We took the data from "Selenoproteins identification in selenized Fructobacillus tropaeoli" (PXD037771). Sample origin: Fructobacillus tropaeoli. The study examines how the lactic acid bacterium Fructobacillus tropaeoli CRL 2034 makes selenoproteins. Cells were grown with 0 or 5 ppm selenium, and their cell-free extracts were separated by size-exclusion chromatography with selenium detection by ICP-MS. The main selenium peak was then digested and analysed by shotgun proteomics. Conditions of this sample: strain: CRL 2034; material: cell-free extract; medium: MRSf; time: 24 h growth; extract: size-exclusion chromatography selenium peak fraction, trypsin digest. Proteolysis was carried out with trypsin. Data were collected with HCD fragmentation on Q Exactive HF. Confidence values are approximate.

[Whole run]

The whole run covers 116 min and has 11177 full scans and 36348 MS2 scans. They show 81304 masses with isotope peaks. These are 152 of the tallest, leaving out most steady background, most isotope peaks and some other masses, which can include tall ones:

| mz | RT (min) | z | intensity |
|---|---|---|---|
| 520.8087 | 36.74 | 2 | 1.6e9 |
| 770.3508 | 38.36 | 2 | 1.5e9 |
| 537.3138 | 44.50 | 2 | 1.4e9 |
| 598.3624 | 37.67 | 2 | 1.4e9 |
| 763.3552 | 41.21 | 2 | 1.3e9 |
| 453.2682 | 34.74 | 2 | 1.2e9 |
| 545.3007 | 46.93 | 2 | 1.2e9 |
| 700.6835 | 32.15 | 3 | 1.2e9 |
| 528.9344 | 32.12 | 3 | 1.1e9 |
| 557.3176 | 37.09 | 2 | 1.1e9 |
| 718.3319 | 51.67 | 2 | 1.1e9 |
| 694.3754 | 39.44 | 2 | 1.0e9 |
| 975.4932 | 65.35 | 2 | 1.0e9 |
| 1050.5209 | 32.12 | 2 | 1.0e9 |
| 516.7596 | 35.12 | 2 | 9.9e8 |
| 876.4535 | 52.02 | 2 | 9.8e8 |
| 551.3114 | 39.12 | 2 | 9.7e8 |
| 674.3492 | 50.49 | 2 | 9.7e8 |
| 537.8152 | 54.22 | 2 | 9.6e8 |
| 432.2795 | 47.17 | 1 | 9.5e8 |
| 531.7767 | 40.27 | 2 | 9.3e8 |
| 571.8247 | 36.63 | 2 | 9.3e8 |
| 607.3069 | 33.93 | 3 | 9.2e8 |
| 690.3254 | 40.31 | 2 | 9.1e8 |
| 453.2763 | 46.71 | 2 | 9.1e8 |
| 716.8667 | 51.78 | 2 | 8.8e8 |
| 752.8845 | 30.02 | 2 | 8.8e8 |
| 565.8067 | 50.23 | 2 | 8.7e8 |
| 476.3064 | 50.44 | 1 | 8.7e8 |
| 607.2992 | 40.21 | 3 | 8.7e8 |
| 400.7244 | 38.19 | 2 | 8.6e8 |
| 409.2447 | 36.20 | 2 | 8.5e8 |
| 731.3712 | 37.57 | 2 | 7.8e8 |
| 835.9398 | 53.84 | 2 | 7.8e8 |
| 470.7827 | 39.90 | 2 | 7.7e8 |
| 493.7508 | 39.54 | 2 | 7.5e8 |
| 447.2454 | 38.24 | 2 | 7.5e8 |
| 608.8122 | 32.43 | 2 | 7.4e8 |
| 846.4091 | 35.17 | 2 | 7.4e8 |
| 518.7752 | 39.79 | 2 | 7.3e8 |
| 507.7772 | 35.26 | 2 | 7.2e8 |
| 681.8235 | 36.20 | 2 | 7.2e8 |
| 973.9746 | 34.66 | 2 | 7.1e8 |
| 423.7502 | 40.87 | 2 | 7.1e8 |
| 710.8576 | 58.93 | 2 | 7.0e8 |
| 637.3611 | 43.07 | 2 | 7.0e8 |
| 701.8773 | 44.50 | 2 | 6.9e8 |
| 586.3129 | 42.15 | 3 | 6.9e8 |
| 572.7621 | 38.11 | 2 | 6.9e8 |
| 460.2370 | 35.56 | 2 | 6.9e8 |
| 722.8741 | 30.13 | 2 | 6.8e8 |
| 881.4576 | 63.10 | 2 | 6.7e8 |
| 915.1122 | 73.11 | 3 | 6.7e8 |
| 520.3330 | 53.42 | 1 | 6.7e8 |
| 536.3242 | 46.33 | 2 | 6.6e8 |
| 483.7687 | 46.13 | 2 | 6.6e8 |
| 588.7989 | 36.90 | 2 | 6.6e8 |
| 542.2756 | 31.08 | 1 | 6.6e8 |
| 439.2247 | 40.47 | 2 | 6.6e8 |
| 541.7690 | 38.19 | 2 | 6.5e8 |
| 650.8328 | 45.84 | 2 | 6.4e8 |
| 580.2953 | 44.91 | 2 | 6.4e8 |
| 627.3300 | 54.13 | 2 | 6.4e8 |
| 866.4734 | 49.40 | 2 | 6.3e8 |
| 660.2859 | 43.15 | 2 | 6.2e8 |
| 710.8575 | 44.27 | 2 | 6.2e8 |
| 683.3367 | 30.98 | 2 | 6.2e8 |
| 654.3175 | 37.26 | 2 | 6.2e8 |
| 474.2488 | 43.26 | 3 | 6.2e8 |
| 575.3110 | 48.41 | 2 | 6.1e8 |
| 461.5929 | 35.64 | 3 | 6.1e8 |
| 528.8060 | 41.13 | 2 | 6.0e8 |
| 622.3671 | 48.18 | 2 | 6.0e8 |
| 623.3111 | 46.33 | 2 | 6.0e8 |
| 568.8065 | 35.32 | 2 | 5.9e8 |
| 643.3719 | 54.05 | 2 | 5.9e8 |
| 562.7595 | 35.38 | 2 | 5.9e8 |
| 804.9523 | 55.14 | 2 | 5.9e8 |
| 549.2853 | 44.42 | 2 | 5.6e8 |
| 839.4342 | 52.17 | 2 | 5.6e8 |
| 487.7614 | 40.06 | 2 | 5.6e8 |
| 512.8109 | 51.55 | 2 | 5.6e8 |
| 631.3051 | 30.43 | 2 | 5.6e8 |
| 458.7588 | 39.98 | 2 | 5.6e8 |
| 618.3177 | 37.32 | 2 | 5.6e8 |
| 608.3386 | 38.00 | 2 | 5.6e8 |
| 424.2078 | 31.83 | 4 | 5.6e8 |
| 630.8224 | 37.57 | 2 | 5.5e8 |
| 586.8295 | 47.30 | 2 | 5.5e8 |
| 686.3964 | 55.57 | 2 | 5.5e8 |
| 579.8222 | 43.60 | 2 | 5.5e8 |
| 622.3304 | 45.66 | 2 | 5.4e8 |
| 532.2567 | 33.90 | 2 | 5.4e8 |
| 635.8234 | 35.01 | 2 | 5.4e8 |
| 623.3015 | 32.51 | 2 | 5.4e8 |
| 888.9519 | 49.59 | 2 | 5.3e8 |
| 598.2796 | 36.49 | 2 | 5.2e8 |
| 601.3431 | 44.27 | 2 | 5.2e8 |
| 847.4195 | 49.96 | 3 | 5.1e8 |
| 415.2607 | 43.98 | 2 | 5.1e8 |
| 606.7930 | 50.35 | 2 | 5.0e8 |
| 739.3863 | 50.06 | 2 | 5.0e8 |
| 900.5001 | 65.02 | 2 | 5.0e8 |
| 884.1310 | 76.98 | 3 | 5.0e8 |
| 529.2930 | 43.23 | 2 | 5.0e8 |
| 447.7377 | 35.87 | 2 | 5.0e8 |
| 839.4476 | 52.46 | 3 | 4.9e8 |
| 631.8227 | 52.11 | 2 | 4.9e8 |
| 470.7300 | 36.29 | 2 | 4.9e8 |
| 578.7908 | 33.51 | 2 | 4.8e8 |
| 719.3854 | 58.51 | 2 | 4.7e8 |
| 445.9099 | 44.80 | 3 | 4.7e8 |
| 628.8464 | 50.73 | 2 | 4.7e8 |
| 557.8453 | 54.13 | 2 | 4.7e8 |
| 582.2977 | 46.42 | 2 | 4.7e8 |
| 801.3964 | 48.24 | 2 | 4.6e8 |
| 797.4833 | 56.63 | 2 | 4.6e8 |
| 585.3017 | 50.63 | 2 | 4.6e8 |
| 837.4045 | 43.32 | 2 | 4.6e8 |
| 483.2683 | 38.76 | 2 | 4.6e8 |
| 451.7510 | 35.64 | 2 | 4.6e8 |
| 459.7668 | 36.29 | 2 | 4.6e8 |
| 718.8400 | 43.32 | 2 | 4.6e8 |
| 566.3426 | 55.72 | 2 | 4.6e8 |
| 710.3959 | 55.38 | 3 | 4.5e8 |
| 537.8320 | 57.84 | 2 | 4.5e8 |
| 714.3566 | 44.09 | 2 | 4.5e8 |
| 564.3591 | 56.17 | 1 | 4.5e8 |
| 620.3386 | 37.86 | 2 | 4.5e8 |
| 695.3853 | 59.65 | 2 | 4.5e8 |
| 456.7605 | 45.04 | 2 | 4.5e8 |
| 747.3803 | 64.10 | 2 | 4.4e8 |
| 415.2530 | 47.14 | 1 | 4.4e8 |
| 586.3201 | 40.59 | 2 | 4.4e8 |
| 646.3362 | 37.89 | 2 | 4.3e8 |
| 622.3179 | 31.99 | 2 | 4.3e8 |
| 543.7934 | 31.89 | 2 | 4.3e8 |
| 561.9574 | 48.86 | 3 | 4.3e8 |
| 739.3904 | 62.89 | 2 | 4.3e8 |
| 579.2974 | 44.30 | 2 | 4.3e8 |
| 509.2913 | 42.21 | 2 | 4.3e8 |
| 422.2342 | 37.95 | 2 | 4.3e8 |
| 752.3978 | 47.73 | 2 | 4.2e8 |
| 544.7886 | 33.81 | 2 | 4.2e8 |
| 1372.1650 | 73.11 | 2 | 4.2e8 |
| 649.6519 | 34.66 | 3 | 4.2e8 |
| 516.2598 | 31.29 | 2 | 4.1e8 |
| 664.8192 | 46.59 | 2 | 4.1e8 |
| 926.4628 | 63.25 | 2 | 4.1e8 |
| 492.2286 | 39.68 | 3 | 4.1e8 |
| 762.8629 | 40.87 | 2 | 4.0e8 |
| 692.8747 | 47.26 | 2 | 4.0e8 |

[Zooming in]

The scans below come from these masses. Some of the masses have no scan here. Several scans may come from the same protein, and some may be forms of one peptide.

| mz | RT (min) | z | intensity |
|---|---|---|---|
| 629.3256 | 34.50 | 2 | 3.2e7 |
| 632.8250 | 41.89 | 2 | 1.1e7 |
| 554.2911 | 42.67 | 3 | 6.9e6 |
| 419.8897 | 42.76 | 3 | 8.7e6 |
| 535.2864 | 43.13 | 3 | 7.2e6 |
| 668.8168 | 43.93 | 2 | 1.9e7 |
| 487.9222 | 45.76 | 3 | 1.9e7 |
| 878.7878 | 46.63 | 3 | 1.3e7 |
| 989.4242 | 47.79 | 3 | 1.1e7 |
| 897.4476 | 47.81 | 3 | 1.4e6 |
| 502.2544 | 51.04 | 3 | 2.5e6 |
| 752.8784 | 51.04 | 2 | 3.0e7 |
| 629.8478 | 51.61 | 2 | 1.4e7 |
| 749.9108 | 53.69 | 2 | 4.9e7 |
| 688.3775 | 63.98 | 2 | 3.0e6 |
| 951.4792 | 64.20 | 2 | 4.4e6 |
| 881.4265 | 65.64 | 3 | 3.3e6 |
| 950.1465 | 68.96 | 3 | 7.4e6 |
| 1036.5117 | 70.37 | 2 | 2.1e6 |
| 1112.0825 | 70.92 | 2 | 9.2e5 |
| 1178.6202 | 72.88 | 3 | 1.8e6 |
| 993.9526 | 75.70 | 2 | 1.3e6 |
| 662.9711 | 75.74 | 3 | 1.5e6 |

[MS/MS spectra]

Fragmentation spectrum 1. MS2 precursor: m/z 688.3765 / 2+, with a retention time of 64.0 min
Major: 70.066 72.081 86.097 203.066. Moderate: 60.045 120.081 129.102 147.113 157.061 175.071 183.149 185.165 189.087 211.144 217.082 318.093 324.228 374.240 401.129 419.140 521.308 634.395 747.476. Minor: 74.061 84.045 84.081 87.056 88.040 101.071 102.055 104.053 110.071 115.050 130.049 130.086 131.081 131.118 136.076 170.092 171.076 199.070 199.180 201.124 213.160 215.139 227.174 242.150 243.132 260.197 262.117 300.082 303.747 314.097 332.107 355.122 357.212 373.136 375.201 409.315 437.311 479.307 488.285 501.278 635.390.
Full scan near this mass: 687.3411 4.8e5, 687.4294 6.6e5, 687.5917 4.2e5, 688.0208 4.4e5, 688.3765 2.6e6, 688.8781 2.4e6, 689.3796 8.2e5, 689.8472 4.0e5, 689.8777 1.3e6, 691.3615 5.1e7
Fragment assignments:
60.045: a1
70.066: imm P
74.061: imm T
84.081: imm K-NH3
86.097: imm L/I
87.056: imm N
88.040: imm D
120.081: imm F
129.102: y1-H2O
130.086: y1-NH3
147.113: y1
175.071: a2
183.149: internal PI-CO
189.087: internal DT-CO
199.070: internal DT-H2O
199.180: internal IL-CO
203.066: b2
211.144: internal PI
217.082: internal DT
227.174: internal IL
260.197: y2
262.117: internal FN
300.082: b3-H2O
314.097: internal DDT-H2O
318.093: b3
324.228: internal PIL
332.107: internal DDT
357.212: y3-NH3
374.240: y3
375.201: internal IFN
401.129: b4-H2O
419.140: b4
437.311: internal PILI
479.307: y8++
488.285: internal LIFN
521.308: y4
634.395: y5
747.476: y6
Possible peptides: {"SDDTPILIFNIK": "99%"}
Protein: Multicopper oxidase with three cupredoxin domains (Includes cell division protein FtsP and spore coat protein CotA) (SufI) (R53137_KAKDMLNK_00005, A0ABN9YHI6)

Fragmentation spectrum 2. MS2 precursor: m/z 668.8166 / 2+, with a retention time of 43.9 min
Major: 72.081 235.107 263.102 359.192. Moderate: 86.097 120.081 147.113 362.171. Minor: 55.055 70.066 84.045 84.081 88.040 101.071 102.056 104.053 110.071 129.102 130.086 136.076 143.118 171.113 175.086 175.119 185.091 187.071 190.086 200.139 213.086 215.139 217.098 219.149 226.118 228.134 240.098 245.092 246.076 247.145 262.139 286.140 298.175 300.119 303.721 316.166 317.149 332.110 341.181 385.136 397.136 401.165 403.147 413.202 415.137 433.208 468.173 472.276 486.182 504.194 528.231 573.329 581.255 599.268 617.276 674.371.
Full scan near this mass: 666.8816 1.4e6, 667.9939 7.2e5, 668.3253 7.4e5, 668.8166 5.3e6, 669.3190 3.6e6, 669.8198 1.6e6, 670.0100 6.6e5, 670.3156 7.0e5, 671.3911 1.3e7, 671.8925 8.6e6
Fragment assignments:
70.066: imm P
72.081: imm V
84.081: imm K-NH3
86.097: imm L/I
88.040: a1
120.081: imm F
129.102: y1-H2O
130.086: y1-NH3
143.118: internal VA-CO
147.113: y1
171.113: internal VA
185.091: internal PD-CO
187.071: internal AD
213.086: internal PD
215.139: internal TL
219.149: internal FV-CO
235.107: a2
245.092: b2-H2O
247.145: internal FV
262.139: y2
263.102: b2
286.140: internal VAD
332.110: internal DDT
341.181: y3-H2O
359.192: y3
362.171: b3
401.165: internal VADD
403.147: internal ADDT
433.208: b4
472.276: y4
573.329: y5
674.371: y6
Possible peptides: {"DFVADDTTLPDK": "99%"}
Protein: Multicopper oxidase with three cupredoxin domains (Includes cell division protein FtsP and spore coat protein CotA) (SufI) (R53137_KAKDMLNK_00005, A0ABN9YHI6)

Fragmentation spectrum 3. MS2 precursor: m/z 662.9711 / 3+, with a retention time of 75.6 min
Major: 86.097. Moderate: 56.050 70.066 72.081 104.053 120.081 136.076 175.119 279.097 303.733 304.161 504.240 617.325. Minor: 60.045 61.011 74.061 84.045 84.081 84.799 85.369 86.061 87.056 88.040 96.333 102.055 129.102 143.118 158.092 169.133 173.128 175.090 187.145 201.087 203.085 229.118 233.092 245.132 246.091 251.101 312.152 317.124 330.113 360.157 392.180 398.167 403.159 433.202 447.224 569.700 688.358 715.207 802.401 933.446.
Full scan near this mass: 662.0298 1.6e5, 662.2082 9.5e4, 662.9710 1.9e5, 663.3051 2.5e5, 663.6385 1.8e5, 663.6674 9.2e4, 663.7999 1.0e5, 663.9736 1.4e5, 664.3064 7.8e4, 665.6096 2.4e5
Fragment assignments:
74.061: imm T
84.045: imm E-H2O
86.097: imm L/I
87.056: imm N
88.040: imm D
102.055: imm E
104.053: imm M
136.076: imm Y
158.092: y1-NH3
175.090: internal MA-CO
175.119: y1
201.087: internal AE
203.085: internal MA
229.118: internal DL
245.132: internal LM
246.091: internal MN
251.101: a2
279.097: b2
304.161: y2
317.124: internal MNA
360.157: internal DLM
392.180: b3
433.202: y3
504.240: y4
617.325: y5
688.358: y6
802.401: y7
933.446: y8
Possible peptides: {"YDLMAMDTLMNALAEER": "99%"}
Protein: Multicopper oxidase with three cupredoxin domains (Includes cell division protein FtsP and spore coat protein CotA) (SufI) (R53137_KAKDMLNK_00005, A0ABN9YHI6)

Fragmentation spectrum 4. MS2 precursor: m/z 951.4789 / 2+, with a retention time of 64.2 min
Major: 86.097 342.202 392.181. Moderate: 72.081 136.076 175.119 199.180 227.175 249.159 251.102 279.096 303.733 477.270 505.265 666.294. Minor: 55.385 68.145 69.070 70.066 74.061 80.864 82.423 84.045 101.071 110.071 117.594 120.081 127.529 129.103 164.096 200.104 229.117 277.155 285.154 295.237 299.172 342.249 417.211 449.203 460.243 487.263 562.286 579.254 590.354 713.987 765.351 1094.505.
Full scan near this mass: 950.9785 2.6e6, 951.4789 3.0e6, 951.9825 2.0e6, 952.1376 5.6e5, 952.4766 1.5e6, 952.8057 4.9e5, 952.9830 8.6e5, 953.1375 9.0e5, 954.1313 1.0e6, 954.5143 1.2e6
Fragment assignments:
72.081: imm V
84.045: imm E-H2O
86.097: imm L/I
136.076: imm Y
175.119: y1
199.180: a2
227.175: b2
229.117: internal LD
249.159: internal YI-CO
251.102: internal DY-CO
277.155: internal YI
279.096: internal DY
285.154: internal GGAV
299.172: internal IGGA
342.202: b3
392.181: internal LDY
449.203: internal DYIG
477.270: a4
505.265: b4
579.254: y5
765.351: y7
Possible peptides: {"ILDYIGGAVYAVSGSMER selected as M+1": "75%"}
Protein: Cell division protein SepF (sepF, A0A3F3GYP4), if the peptide is right

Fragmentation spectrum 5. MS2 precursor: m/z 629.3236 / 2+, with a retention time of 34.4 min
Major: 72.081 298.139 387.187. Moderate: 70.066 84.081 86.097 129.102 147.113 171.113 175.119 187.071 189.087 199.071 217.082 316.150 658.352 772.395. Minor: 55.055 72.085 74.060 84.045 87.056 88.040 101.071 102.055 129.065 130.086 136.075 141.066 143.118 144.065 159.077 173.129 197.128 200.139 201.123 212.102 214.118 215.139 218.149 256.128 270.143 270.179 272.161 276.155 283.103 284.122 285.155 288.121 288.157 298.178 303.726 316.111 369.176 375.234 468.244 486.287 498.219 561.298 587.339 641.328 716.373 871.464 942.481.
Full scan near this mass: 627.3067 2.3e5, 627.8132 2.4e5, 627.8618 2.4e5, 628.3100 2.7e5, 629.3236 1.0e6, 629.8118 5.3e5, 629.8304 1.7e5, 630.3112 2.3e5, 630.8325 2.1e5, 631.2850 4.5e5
Fragment assignments:
70.066: imm P
72.081: imm V
74.060: imm T
84.045: imm E-H2O
87.056: imm N
88.040: a1
102.055: imm E
143.118: internal VA-CO
159.077: internal GE-CO
171.113: internal VA
173.129: internal TV-CO
175.119: y1
187.071: internal GE
189.087: a2
199.071: b2-H2O
201.123: internal TV
212.102: internal NP
214.118: internal VN
217.082: b2
270.179: internal VAV
272.161: internal TVA
284.122: internal PGE
285.155: internal AVN
288.121: internal GET
288.157: a3
298.139: b3-H2O
316.150: b3
369.176: b4-H2O
375.234: y3
387.187: b4
468.244: b5-H2O
561.298: y5
641.328: y6-NH3
658.352: y6
772.395: y7
871.464: y8
Possible peptides: {"DTVAVNPGETVR": "99%"}
Protein: Multicopper oxidase with three cupredoxin domains (Includes cell division protein FtsP and spore coat protein CotA) (SufI) (R53137_KAKDMLNK_00005, A0ABN9YHI6)

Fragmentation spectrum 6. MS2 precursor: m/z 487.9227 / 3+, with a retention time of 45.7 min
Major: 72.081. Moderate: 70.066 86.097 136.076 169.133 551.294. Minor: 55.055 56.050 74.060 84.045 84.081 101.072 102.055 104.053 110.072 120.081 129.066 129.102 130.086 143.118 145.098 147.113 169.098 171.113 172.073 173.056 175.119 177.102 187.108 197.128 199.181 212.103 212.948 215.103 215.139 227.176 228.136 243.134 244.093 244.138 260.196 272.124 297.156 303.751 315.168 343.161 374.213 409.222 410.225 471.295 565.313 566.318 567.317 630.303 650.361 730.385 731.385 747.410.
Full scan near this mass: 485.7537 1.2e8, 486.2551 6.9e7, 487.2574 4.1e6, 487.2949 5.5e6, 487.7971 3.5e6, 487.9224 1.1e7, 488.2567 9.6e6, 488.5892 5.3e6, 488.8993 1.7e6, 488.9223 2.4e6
Fragment assignments: nothing assigned
Possible peptides: none found

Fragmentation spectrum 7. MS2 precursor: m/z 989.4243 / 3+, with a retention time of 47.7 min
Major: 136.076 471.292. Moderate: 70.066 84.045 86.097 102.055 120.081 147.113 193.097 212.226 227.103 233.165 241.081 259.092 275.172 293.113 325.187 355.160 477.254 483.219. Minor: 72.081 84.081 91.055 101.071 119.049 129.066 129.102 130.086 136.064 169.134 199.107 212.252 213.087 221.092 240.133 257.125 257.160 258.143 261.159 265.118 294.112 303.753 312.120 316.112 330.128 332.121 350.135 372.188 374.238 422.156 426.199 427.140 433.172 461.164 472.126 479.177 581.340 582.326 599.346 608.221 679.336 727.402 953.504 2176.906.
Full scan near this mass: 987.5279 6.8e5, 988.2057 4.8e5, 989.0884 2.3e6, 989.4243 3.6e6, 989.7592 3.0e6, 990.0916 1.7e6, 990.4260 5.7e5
Fragment assignments:
70.066: imm P
72.081: imm V
84.045: imm E-H2O
84.081: imm K-NH3
86.097: imm L/I
101.071: imm Q
102.055: imm E
120.081: imm F
129.102: y1-H2O
130.086: y1-NH3
136.076: imm Y
147.113: y1
193.097: internal GY-CO
199.107: internal PE-CO
221.092: internal GY
227.103: internal PE
233.165: a2
241.081: internal EE-H2O
257.125: internal QQ
257.160: y2-H2O
258.143: y2-NH3
259.092: internal EE
261.159: b2
265.118: internal YE-CO
275.172: y2
293.113: internal YE
312.120: internal EEA-H2O
316.112: internal EEG
325.187: internal QPV
330.128: internal EEA
332.121: internal EGY-H2O
350.135: internal EGY
355.160: internal PEQ
374.238: y3
422.156: internal YEE
426.199: internal APEQ
471.292: y4
477.254: y8++
479.177: internal EEGY
483.219: internal PEQQ
582.326: y5-NH3
599.346: y5
679.336: internal PEQQPV
727.402: y6
953.504: y8
Possible peptides: {"LFSGDDDYYEEEGYEEAPEQQPVQK selected as M+1": "90%"}
Protein: Cell division protein SepF (sepF, A0A3F3GYP4)

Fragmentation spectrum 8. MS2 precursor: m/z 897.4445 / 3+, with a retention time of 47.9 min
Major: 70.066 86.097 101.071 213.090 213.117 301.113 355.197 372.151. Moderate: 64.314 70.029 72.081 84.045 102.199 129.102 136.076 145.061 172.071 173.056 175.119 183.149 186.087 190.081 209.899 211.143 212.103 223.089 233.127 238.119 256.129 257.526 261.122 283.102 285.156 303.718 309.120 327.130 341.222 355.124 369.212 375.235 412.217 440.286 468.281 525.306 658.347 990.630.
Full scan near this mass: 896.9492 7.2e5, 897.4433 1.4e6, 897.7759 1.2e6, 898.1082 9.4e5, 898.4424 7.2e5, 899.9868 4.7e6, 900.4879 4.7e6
Fragment assignments: nothing assigned
Possible peptides: not identified

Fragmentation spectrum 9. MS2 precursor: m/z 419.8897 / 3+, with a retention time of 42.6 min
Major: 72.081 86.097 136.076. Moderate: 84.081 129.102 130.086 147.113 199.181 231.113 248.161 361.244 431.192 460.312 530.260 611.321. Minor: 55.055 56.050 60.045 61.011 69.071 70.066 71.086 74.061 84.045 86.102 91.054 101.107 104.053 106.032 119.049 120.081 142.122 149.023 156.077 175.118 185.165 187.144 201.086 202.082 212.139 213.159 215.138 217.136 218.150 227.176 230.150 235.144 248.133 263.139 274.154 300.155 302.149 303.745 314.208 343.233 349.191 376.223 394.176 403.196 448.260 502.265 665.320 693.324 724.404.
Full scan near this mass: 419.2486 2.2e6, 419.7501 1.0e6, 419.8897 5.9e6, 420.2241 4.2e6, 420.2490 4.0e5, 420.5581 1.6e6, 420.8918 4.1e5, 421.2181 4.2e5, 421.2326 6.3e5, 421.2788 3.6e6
Fragment assignments: nothing assigned
Possible peptides: unidentified

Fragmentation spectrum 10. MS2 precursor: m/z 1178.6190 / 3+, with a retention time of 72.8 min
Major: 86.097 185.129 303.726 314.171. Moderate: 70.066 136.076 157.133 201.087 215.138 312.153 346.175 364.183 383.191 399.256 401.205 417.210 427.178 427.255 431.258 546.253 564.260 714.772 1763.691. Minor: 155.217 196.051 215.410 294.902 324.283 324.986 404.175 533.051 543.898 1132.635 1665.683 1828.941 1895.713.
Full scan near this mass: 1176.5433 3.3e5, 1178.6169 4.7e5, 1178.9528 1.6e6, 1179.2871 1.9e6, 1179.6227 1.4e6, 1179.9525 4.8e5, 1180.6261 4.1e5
Fragment assignments:
70.066: imm P
86.097: imm L/I
136.076: imm Y
157.133: a2
185.129: b2
201.087: internal AE
215.138: internal IT
312.153: internal PDV
314.171: b3
401.205: internal AEIS
427.255: b4
431.258: y4
Possible peptides: {"LAEISYPDVDPNALVHQVVLAGTDEEITINGLK": "60%"}
Protein: Multicopper oxidase with three cupredoxin domains (Includes cell division protein FtsP and spore coat protein CotA) (SufI) (R53137_KAKDMLNK_00005, A0ABN9YHI6), if the peptide is right

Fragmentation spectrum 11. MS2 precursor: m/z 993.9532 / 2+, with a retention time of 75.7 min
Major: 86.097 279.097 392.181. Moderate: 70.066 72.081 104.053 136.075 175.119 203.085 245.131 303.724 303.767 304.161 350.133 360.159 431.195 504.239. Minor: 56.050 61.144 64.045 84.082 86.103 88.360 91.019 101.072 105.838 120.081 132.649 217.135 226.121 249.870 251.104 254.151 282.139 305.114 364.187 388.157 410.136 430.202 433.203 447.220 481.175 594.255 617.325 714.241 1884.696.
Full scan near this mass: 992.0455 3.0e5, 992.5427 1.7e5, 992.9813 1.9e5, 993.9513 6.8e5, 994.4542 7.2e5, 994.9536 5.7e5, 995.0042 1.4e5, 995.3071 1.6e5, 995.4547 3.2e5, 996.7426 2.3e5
The same neutral mass as scan 3, in a different charge state and at about the same time. Recurring here: that scan's b2, b3, y1, y2, y3, y4 and y5.
Fragment assignments:
86.097: imm L/I
104.053: imm M
136.075: imm Y
175.119: y1
203.085: internal MA
217.135: internal LM-CO
245.131: internal LM
251.104: a2
279.097: b2
304.161: y2
360.159: internal DLM
364.187: a3
392.181: b3
431.195: internal DLMA
433.203: y3
504.239: y4
594.255: b5
617.325: y5
Possible peptides: {"YDLMAMDTLMNALAEER": "99%"}
Protein: Multicopper oxidase with three cupredoxin domains (Includes cell division protein FtsP and spore coat protein CotA) (SufI) (R53137_KAKDMLNK_00005, A0ABN9YHI6)

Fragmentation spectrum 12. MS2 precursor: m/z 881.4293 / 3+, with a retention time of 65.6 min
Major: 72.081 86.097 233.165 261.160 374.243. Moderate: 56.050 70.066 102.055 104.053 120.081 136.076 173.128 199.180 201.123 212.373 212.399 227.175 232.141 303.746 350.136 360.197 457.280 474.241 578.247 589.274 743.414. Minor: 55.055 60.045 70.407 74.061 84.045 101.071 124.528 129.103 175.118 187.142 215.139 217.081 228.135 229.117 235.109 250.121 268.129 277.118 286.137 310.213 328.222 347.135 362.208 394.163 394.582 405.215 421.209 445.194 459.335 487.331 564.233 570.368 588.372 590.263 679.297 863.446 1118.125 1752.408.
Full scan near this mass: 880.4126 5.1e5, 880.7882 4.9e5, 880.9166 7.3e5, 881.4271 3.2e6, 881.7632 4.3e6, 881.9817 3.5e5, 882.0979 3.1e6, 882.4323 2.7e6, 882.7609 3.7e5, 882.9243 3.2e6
Fragment assignments:
60.045: imm S
70.066: imm P
72.081: imm V
74.061: imm T
84.045: imm E-H2O
86.097: imm L/I
101.071: imm Q
102.055: imm E
104.053: imm M
120.081: imm F
136.076: imm Y
175.118: y1
187.142: internal LT-CO
199.180: internal LL-CO
201.123: internal EV-CO
215.139: internal LT
217.081: internal SE
227.175: internal LL
228.135: internal NL
229.117: internal EV
232.141: y2
233.165: a2
261.160: b2
286.137: y5-H2O++
310.213: internal LLT-H2O
328.222: internal LLT
347.135: internal AGSM
360.197: y3
374.243: b3
394.163: internal TYE
459.335: a4
474.241: y4
487.331: b4
570.368: b5-H2O
578.247: internal PSTYE
588.372: b5
589.274: y5
Possible peptides: {"IFLLTPSTYEVAGSMSENLDNQGR": "90%"}
Protein: Cell division protein SepF (sepF, A0A3F3GYP4)

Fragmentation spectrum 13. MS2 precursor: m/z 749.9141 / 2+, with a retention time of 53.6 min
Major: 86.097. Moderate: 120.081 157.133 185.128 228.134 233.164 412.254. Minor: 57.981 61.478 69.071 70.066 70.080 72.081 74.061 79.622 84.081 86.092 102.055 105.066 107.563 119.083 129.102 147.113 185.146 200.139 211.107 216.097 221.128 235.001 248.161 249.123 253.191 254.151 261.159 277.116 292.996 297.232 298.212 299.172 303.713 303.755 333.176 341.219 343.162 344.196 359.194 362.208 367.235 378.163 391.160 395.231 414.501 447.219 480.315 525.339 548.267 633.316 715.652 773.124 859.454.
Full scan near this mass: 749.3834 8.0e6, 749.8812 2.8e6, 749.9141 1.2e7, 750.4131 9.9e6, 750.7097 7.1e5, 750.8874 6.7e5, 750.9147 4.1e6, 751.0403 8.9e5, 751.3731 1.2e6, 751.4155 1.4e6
Fragment assignments:
70.066: imm P
74.061: imm T
84.081: imm K-NH3
86.097: imm L/I
129.102: y1-H2O
147.113: y1
157.133: a2
185.128: b2
200.139: internal IN-CO
216.097: internal TN
228.134: internal IN
298.212: b3
333.176: y3
341.219: internal LIN
343.162: internal NID
395.231: b4-NH3
412.254: b4
447.219: y4
525.339: b5
548.267: y5
859.454: y8
Possible peptides: {"ALINIDPTLTNADK": "90%"}
Protein: Cell surface protein (FTRO_0010670, A0A3F3GY07)

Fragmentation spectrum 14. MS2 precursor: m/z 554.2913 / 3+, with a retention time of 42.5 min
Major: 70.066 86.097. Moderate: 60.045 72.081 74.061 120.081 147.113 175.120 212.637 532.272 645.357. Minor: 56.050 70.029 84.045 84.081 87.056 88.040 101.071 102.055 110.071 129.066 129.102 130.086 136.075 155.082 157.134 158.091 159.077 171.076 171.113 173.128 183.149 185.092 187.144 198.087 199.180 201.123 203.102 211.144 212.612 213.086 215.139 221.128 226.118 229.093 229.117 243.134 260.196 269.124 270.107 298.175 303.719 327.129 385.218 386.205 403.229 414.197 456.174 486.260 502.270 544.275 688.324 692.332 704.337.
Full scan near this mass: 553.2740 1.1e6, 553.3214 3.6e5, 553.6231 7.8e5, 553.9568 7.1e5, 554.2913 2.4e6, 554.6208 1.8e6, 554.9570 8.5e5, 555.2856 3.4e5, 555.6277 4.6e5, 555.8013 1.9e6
Fragment assignments:
60.045: imm S
72.081: imm V
74.061: imm T
84.045: imm E-H2O
86.097: imm L/I
87.056: imm N
88.040: imm D
102.055: imm E
158.091: y1-NH3
175.120: y1
385.218: b3
386.205: y3-NH3
403.229: y3
532.272: y4
645.357: y5
688.324: b6
Possible peptides: {"RDITSDNTLIEVER": "99%"}
Protein: Cell surface protein (FTRO_0010670, A0A3F3GY07)

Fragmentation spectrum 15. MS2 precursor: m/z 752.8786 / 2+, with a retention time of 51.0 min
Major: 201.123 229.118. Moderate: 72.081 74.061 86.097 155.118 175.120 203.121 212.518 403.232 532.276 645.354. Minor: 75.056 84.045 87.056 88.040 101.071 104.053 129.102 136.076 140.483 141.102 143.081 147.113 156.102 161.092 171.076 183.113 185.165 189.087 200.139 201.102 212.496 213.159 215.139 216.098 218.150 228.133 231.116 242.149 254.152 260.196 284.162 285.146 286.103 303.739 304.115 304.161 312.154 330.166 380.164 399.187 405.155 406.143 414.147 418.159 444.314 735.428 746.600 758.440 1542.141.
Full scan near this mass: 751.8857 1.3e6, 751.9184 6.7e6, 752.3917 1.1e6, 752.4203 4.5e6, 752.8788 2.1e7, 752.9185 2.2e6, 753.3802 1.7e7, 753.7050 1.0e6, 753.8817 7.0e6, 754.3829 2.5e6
Relative to scan 14, the neutral mass is about 156.11 Da lighter. Shared peaks include that scan's y1, y3, y4 and y5.
Fragment assignments:
72.081: imm V
74.061: imm T
84.045: imm E-H2O
86.097: imm L/I
87.056: imm N
88.040: a1
161.092: internal TS-CO
171.076: internal TS-H2O
175.120: y1
189.087: internal TS
201.123: a2
215.139: internal IT
216.098: internal NT
229.118: b2
286.103: internal TSD-H2O
304.115: internal TSD
304.161: y2
312.154: b3-H2O
330.166: b3
399.187: b4-H2O
403.232: y3
418.159: internal TSDN
532.276: y4
645.354: y5
758.440: y6
Possible peptides: {"DITSDNTLIEVER": "99%"}
Protein: Cell surface protein (FTRO_0010670, A0A3F3GY07)

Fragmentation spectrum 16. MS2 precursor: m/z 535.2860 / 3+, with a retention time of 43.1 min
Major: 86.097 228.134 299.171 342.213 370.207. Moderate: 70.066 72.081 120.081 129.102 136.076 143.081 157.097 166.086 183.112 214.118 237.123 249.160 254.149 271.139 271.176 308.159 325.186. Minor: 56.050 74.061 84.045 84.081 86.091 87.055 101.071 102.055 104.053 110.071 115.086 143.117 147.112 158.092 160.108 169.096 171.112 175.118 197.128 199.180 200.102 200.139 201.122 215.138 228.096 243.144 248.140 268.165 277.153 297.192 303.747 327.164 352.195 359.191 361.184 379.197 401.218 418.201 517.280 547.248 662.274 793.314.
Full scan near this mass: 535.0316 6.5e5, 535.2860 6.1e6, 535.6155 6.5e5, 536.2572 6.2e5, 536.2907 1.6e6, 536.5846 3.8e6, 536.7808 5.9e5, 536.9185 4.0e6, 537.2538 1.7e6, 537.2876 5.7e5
Fragment assignments: nothing assigned
Possible peptides: no reliable match

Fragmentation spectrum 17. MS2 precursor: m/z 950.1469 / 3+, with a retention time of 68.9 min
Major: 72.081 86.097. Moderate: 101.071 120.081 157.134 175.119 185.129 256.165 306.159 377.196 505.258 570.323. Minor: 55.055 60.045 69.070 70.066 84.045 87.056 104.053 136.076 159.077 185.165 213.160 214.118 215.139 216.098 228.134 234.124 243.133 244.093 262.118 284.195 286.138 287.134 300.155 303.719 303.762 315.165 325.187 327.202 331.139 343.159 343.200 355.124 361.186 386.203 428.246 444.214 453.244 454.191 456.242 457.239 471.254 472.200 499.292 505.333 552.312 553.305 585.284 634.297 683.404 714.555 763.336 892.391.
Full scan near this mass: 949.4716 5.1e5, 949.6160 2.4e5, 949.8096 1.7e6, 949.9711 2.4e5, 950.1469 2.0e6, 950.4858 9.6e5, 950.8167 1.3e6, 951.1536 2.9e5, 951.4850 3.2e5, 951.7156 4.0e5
Fragment assignments:
60.045: imm S
72.081: imm V
84.045: imm E-H2O
86.097: imm L/I
87.056: imm N
101.071: imm Q
104.053: imm M
120.081: imm F
157.134: a2
159.077: internal AS
175.119: y1
185.129: b2
185.165: internal VI-CO
213.160: internal VI
214.118: internal VN
215.139: internal IE-CO
216.098: internal SQ
228.134: internal QV
234.124: internal NF-CO
243.133: internal IE
244.093: internal GDA
256.165: b3
262.118: internal NF
284.195: internal AVI
286.138: internal DAV
287.134: internal ASQ
300.155: internal IEG
306.159: y2
315.165: internal SQV
325.187: b4-H2O
327.202: internal IVN
343.159: internal GDAV
343.200: b4
361.186: internal VNF
377.196: y3
386.203: internal ASQV
453.244: b5-H2O
471.254: b5
505.258: y4
552.312: b6-H2O
553.305: b6-NH3
570.323: b6
634.297: y5
683.404: b7
763.336: y6
892.391: y7
Possible peptides: {"AIASQVIEGDAVIVNFSQLEEEQAMR selected as M+1": "98%"}
Protein: Cell division protein SepF (sepF, A0A3F3GYP4)

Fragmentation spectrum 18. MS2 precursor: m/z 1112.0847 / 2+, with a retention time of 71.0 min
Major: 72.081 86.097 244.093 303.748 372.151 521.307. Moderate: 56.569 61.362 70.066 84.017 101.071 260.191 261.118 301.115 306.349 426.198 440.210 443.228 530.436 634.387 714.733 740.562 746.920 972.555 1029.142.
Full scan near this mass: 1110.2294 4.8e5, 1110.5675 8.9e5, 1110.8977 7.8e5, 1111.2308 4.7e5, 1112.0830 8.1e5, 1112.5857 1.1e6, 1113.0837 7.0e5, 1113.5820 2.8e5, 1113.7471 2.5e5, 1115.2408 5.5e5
Fragment assignments:
70.066: imm P
72.081: imm V
86.097: imm L/I
101.071: a2
244.093: b3
301.115: internal GDQ
372.151: b4
521.307: y4
634.387: y5
Possible peptides: {"AGDQVTLYSDDTPILIFNIK": "60%"}
Protein: Multicopper oxidase with three cupredoxin domains (Includes cell division protein FtsP and spore coat protein CotA) (SufI) (R53137_KAKDMLNK_00005, A0ABN9YHI6), if the peptide is right

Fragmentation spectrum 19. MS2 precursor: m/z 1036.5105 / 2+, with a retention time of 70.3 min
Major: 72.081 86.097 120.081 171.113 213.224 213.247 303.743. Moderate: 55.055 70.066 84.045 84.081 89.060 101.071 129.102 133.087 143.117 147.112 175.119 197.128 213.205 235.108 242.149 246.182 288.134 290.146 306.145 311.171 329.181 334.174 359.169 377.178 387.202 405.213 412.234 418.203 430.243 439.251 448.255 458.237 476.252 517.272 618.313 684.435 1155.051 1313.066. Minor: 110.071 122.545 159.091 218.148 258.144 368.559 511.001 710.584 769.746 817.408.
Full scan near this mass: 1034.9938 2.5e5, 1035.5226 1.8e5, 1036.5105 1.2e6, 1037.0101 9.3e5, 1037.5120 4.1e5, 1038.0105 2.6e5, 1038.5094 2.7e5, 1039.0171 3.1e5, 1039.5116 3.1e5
Fragment assignments:
72.081: imm V
84.045: imm Q-NH3
86.097: imm L/I
101.071: imm Q
120.081: imm F
143.117: a2
171.113: b2
175.119: y1
235.108: internal SF
242.149: b3
258.144: internal VAS
288.134: internal ASF-H2O
290.146: y2
306.145: internal ASF
311.171: b4-H2O
329.181: b4
334.174: internal SFV
405.213: internal VASF
418.203: y3
448.255: a5
458.237: b5-H2O
476.252: b5
517.272: y4
618.313: y5
817.408: y7
Possible peptides: {"AVASFVSSFLMDAQTVQDR": "99%"}
Protein: Cell surface protein (FTRO_0010670, A0A3F3GY07)

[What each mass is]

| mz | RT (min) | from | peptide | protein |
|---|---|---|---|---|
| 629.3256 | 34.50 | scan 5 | DTVAVNPGETVR | Multicopper oxidase with three cupredoxin domains (Includes cell division protein FtsP and spore coat protein CotA) (SufI) (A0ABN9YHI6) |
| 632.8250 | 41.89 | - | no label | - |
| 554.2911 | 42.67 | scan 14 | RDITSDNTLIEVER | Cell surface protein (A0A3F3GY07) |
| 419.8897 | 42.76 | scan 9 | no label | - |
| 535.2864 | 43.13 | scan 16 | no label | - |
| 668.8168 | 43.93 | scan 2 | DFVADDTTLPDK | Multicopper oxidase with three cupredoxin domains (Includes cell division protein FtsP and spore coat protein CotA) (SufI) (A0ABN9YHI6) |
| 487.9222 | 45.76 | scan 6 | no label | - |
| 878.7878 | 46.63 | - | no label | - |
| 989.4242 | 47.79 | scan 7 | LFSGDDDYYEEEGYEEAPEQQPVQK selected as M+1 | sepF |
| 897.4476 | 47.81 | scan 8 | no label | - |
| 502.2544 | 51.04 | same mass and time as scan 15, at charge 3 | DITSDNTLIEVER | Cell surface protein (A0A3F3GY07) |
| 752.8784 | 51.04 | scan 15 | DITSDNTLIEVER | Cell surface protein (A0A3F3GY07) |
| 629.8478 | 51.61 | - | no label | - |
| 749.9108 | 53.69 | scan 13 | ALINIDPTLTNADK | Cell surface protein (A0A3F3GY07) |
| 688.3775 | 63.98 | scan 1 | SDDTPILIFNIK | Multicopper oxidase with three cupredoxin domains (Includes cell division protein FtsP and spore coat protein CotA) (SufI) (A0ABN9YHI6) |
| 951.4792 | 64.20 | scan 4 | ILDYIGGAVYAVSGSMER selected as M+1 (uncertain) | sepF, if the peptide is right |
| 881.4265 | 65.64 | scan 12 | IFLLTPSTYEVAGSMSENLDNQGR | sepF |
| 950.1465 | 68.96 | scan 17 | AIASQVIEGDAVIVNFSQLEEEQAMR selected as M+1 | sepF |
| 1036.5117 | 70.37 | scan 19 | AVASFVSSFLMDAQTVQDR | Cell surface protein (A0A3F3GY07) |
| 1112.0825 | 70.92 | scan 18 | AGDQVTLYSDDTPILIFNIK (uncertain) | Multicopper oxidase with three cupredoxin domains (Includes cell division protein FtsP and spore coat protein CotA) (SufI) (A0ABN9YHI6), if the peptide is right |
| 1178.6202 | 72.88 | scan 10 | LAEISYPDVDPNALVHQVVLAGTDEEITINGLK (uncertain) | Multicopper oxidase with three cupredoxin domains (Includes cell division protein FtsP and spore coat protein CotA) (SufI) (A0ABN9YHI6), if the peptide is right |
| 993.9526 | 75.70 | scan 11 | YDLMAMDTLMNALAEER | Multicopper oxidase with three cupredoxin domains (Includes cell division protein FtsP and spore coat protein CotA) (SufI) (A0ABN9YHI6) |
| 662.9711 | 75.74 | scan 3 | YDLMAMDTLMNALAEER | Multicopper oxidase with three cupredoxin domains (Includes cell division protein FtsP and spore coat protein CotA) (SufI) (A0ABN9YHI6) |

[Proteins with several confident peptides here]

- Scans 1, 2, 3, 5 and 11: 4 peptides of Multicopper oxidase with three cupredoxin domains (Includes cell division protein FtsP and spore coat protein CotA) (SufI) (R53137_KAKDMLNK_00005, A0ABN9YHI6). These scans cover residues 309-332, 425-436 and 477-493 of its 516 residues. Scans 10 and 18 may belong here too.
- Scans 7, 12 and 17: 3 peptides of Cell division protein SepF (sepF, A0A3F3GYP4). These scans cover residues 9-33, 74-99 and 122-145 of its 146 residues. Scan 4 may belong here too.
- Scans 13, 14, 15 and 19: 4 peptides of Cell surface protein (FTRO_0010670, A0A3F3GY07). These scans cover residues 1177-1190, 1287-1305 and 1343-1356 of its 1409 residues.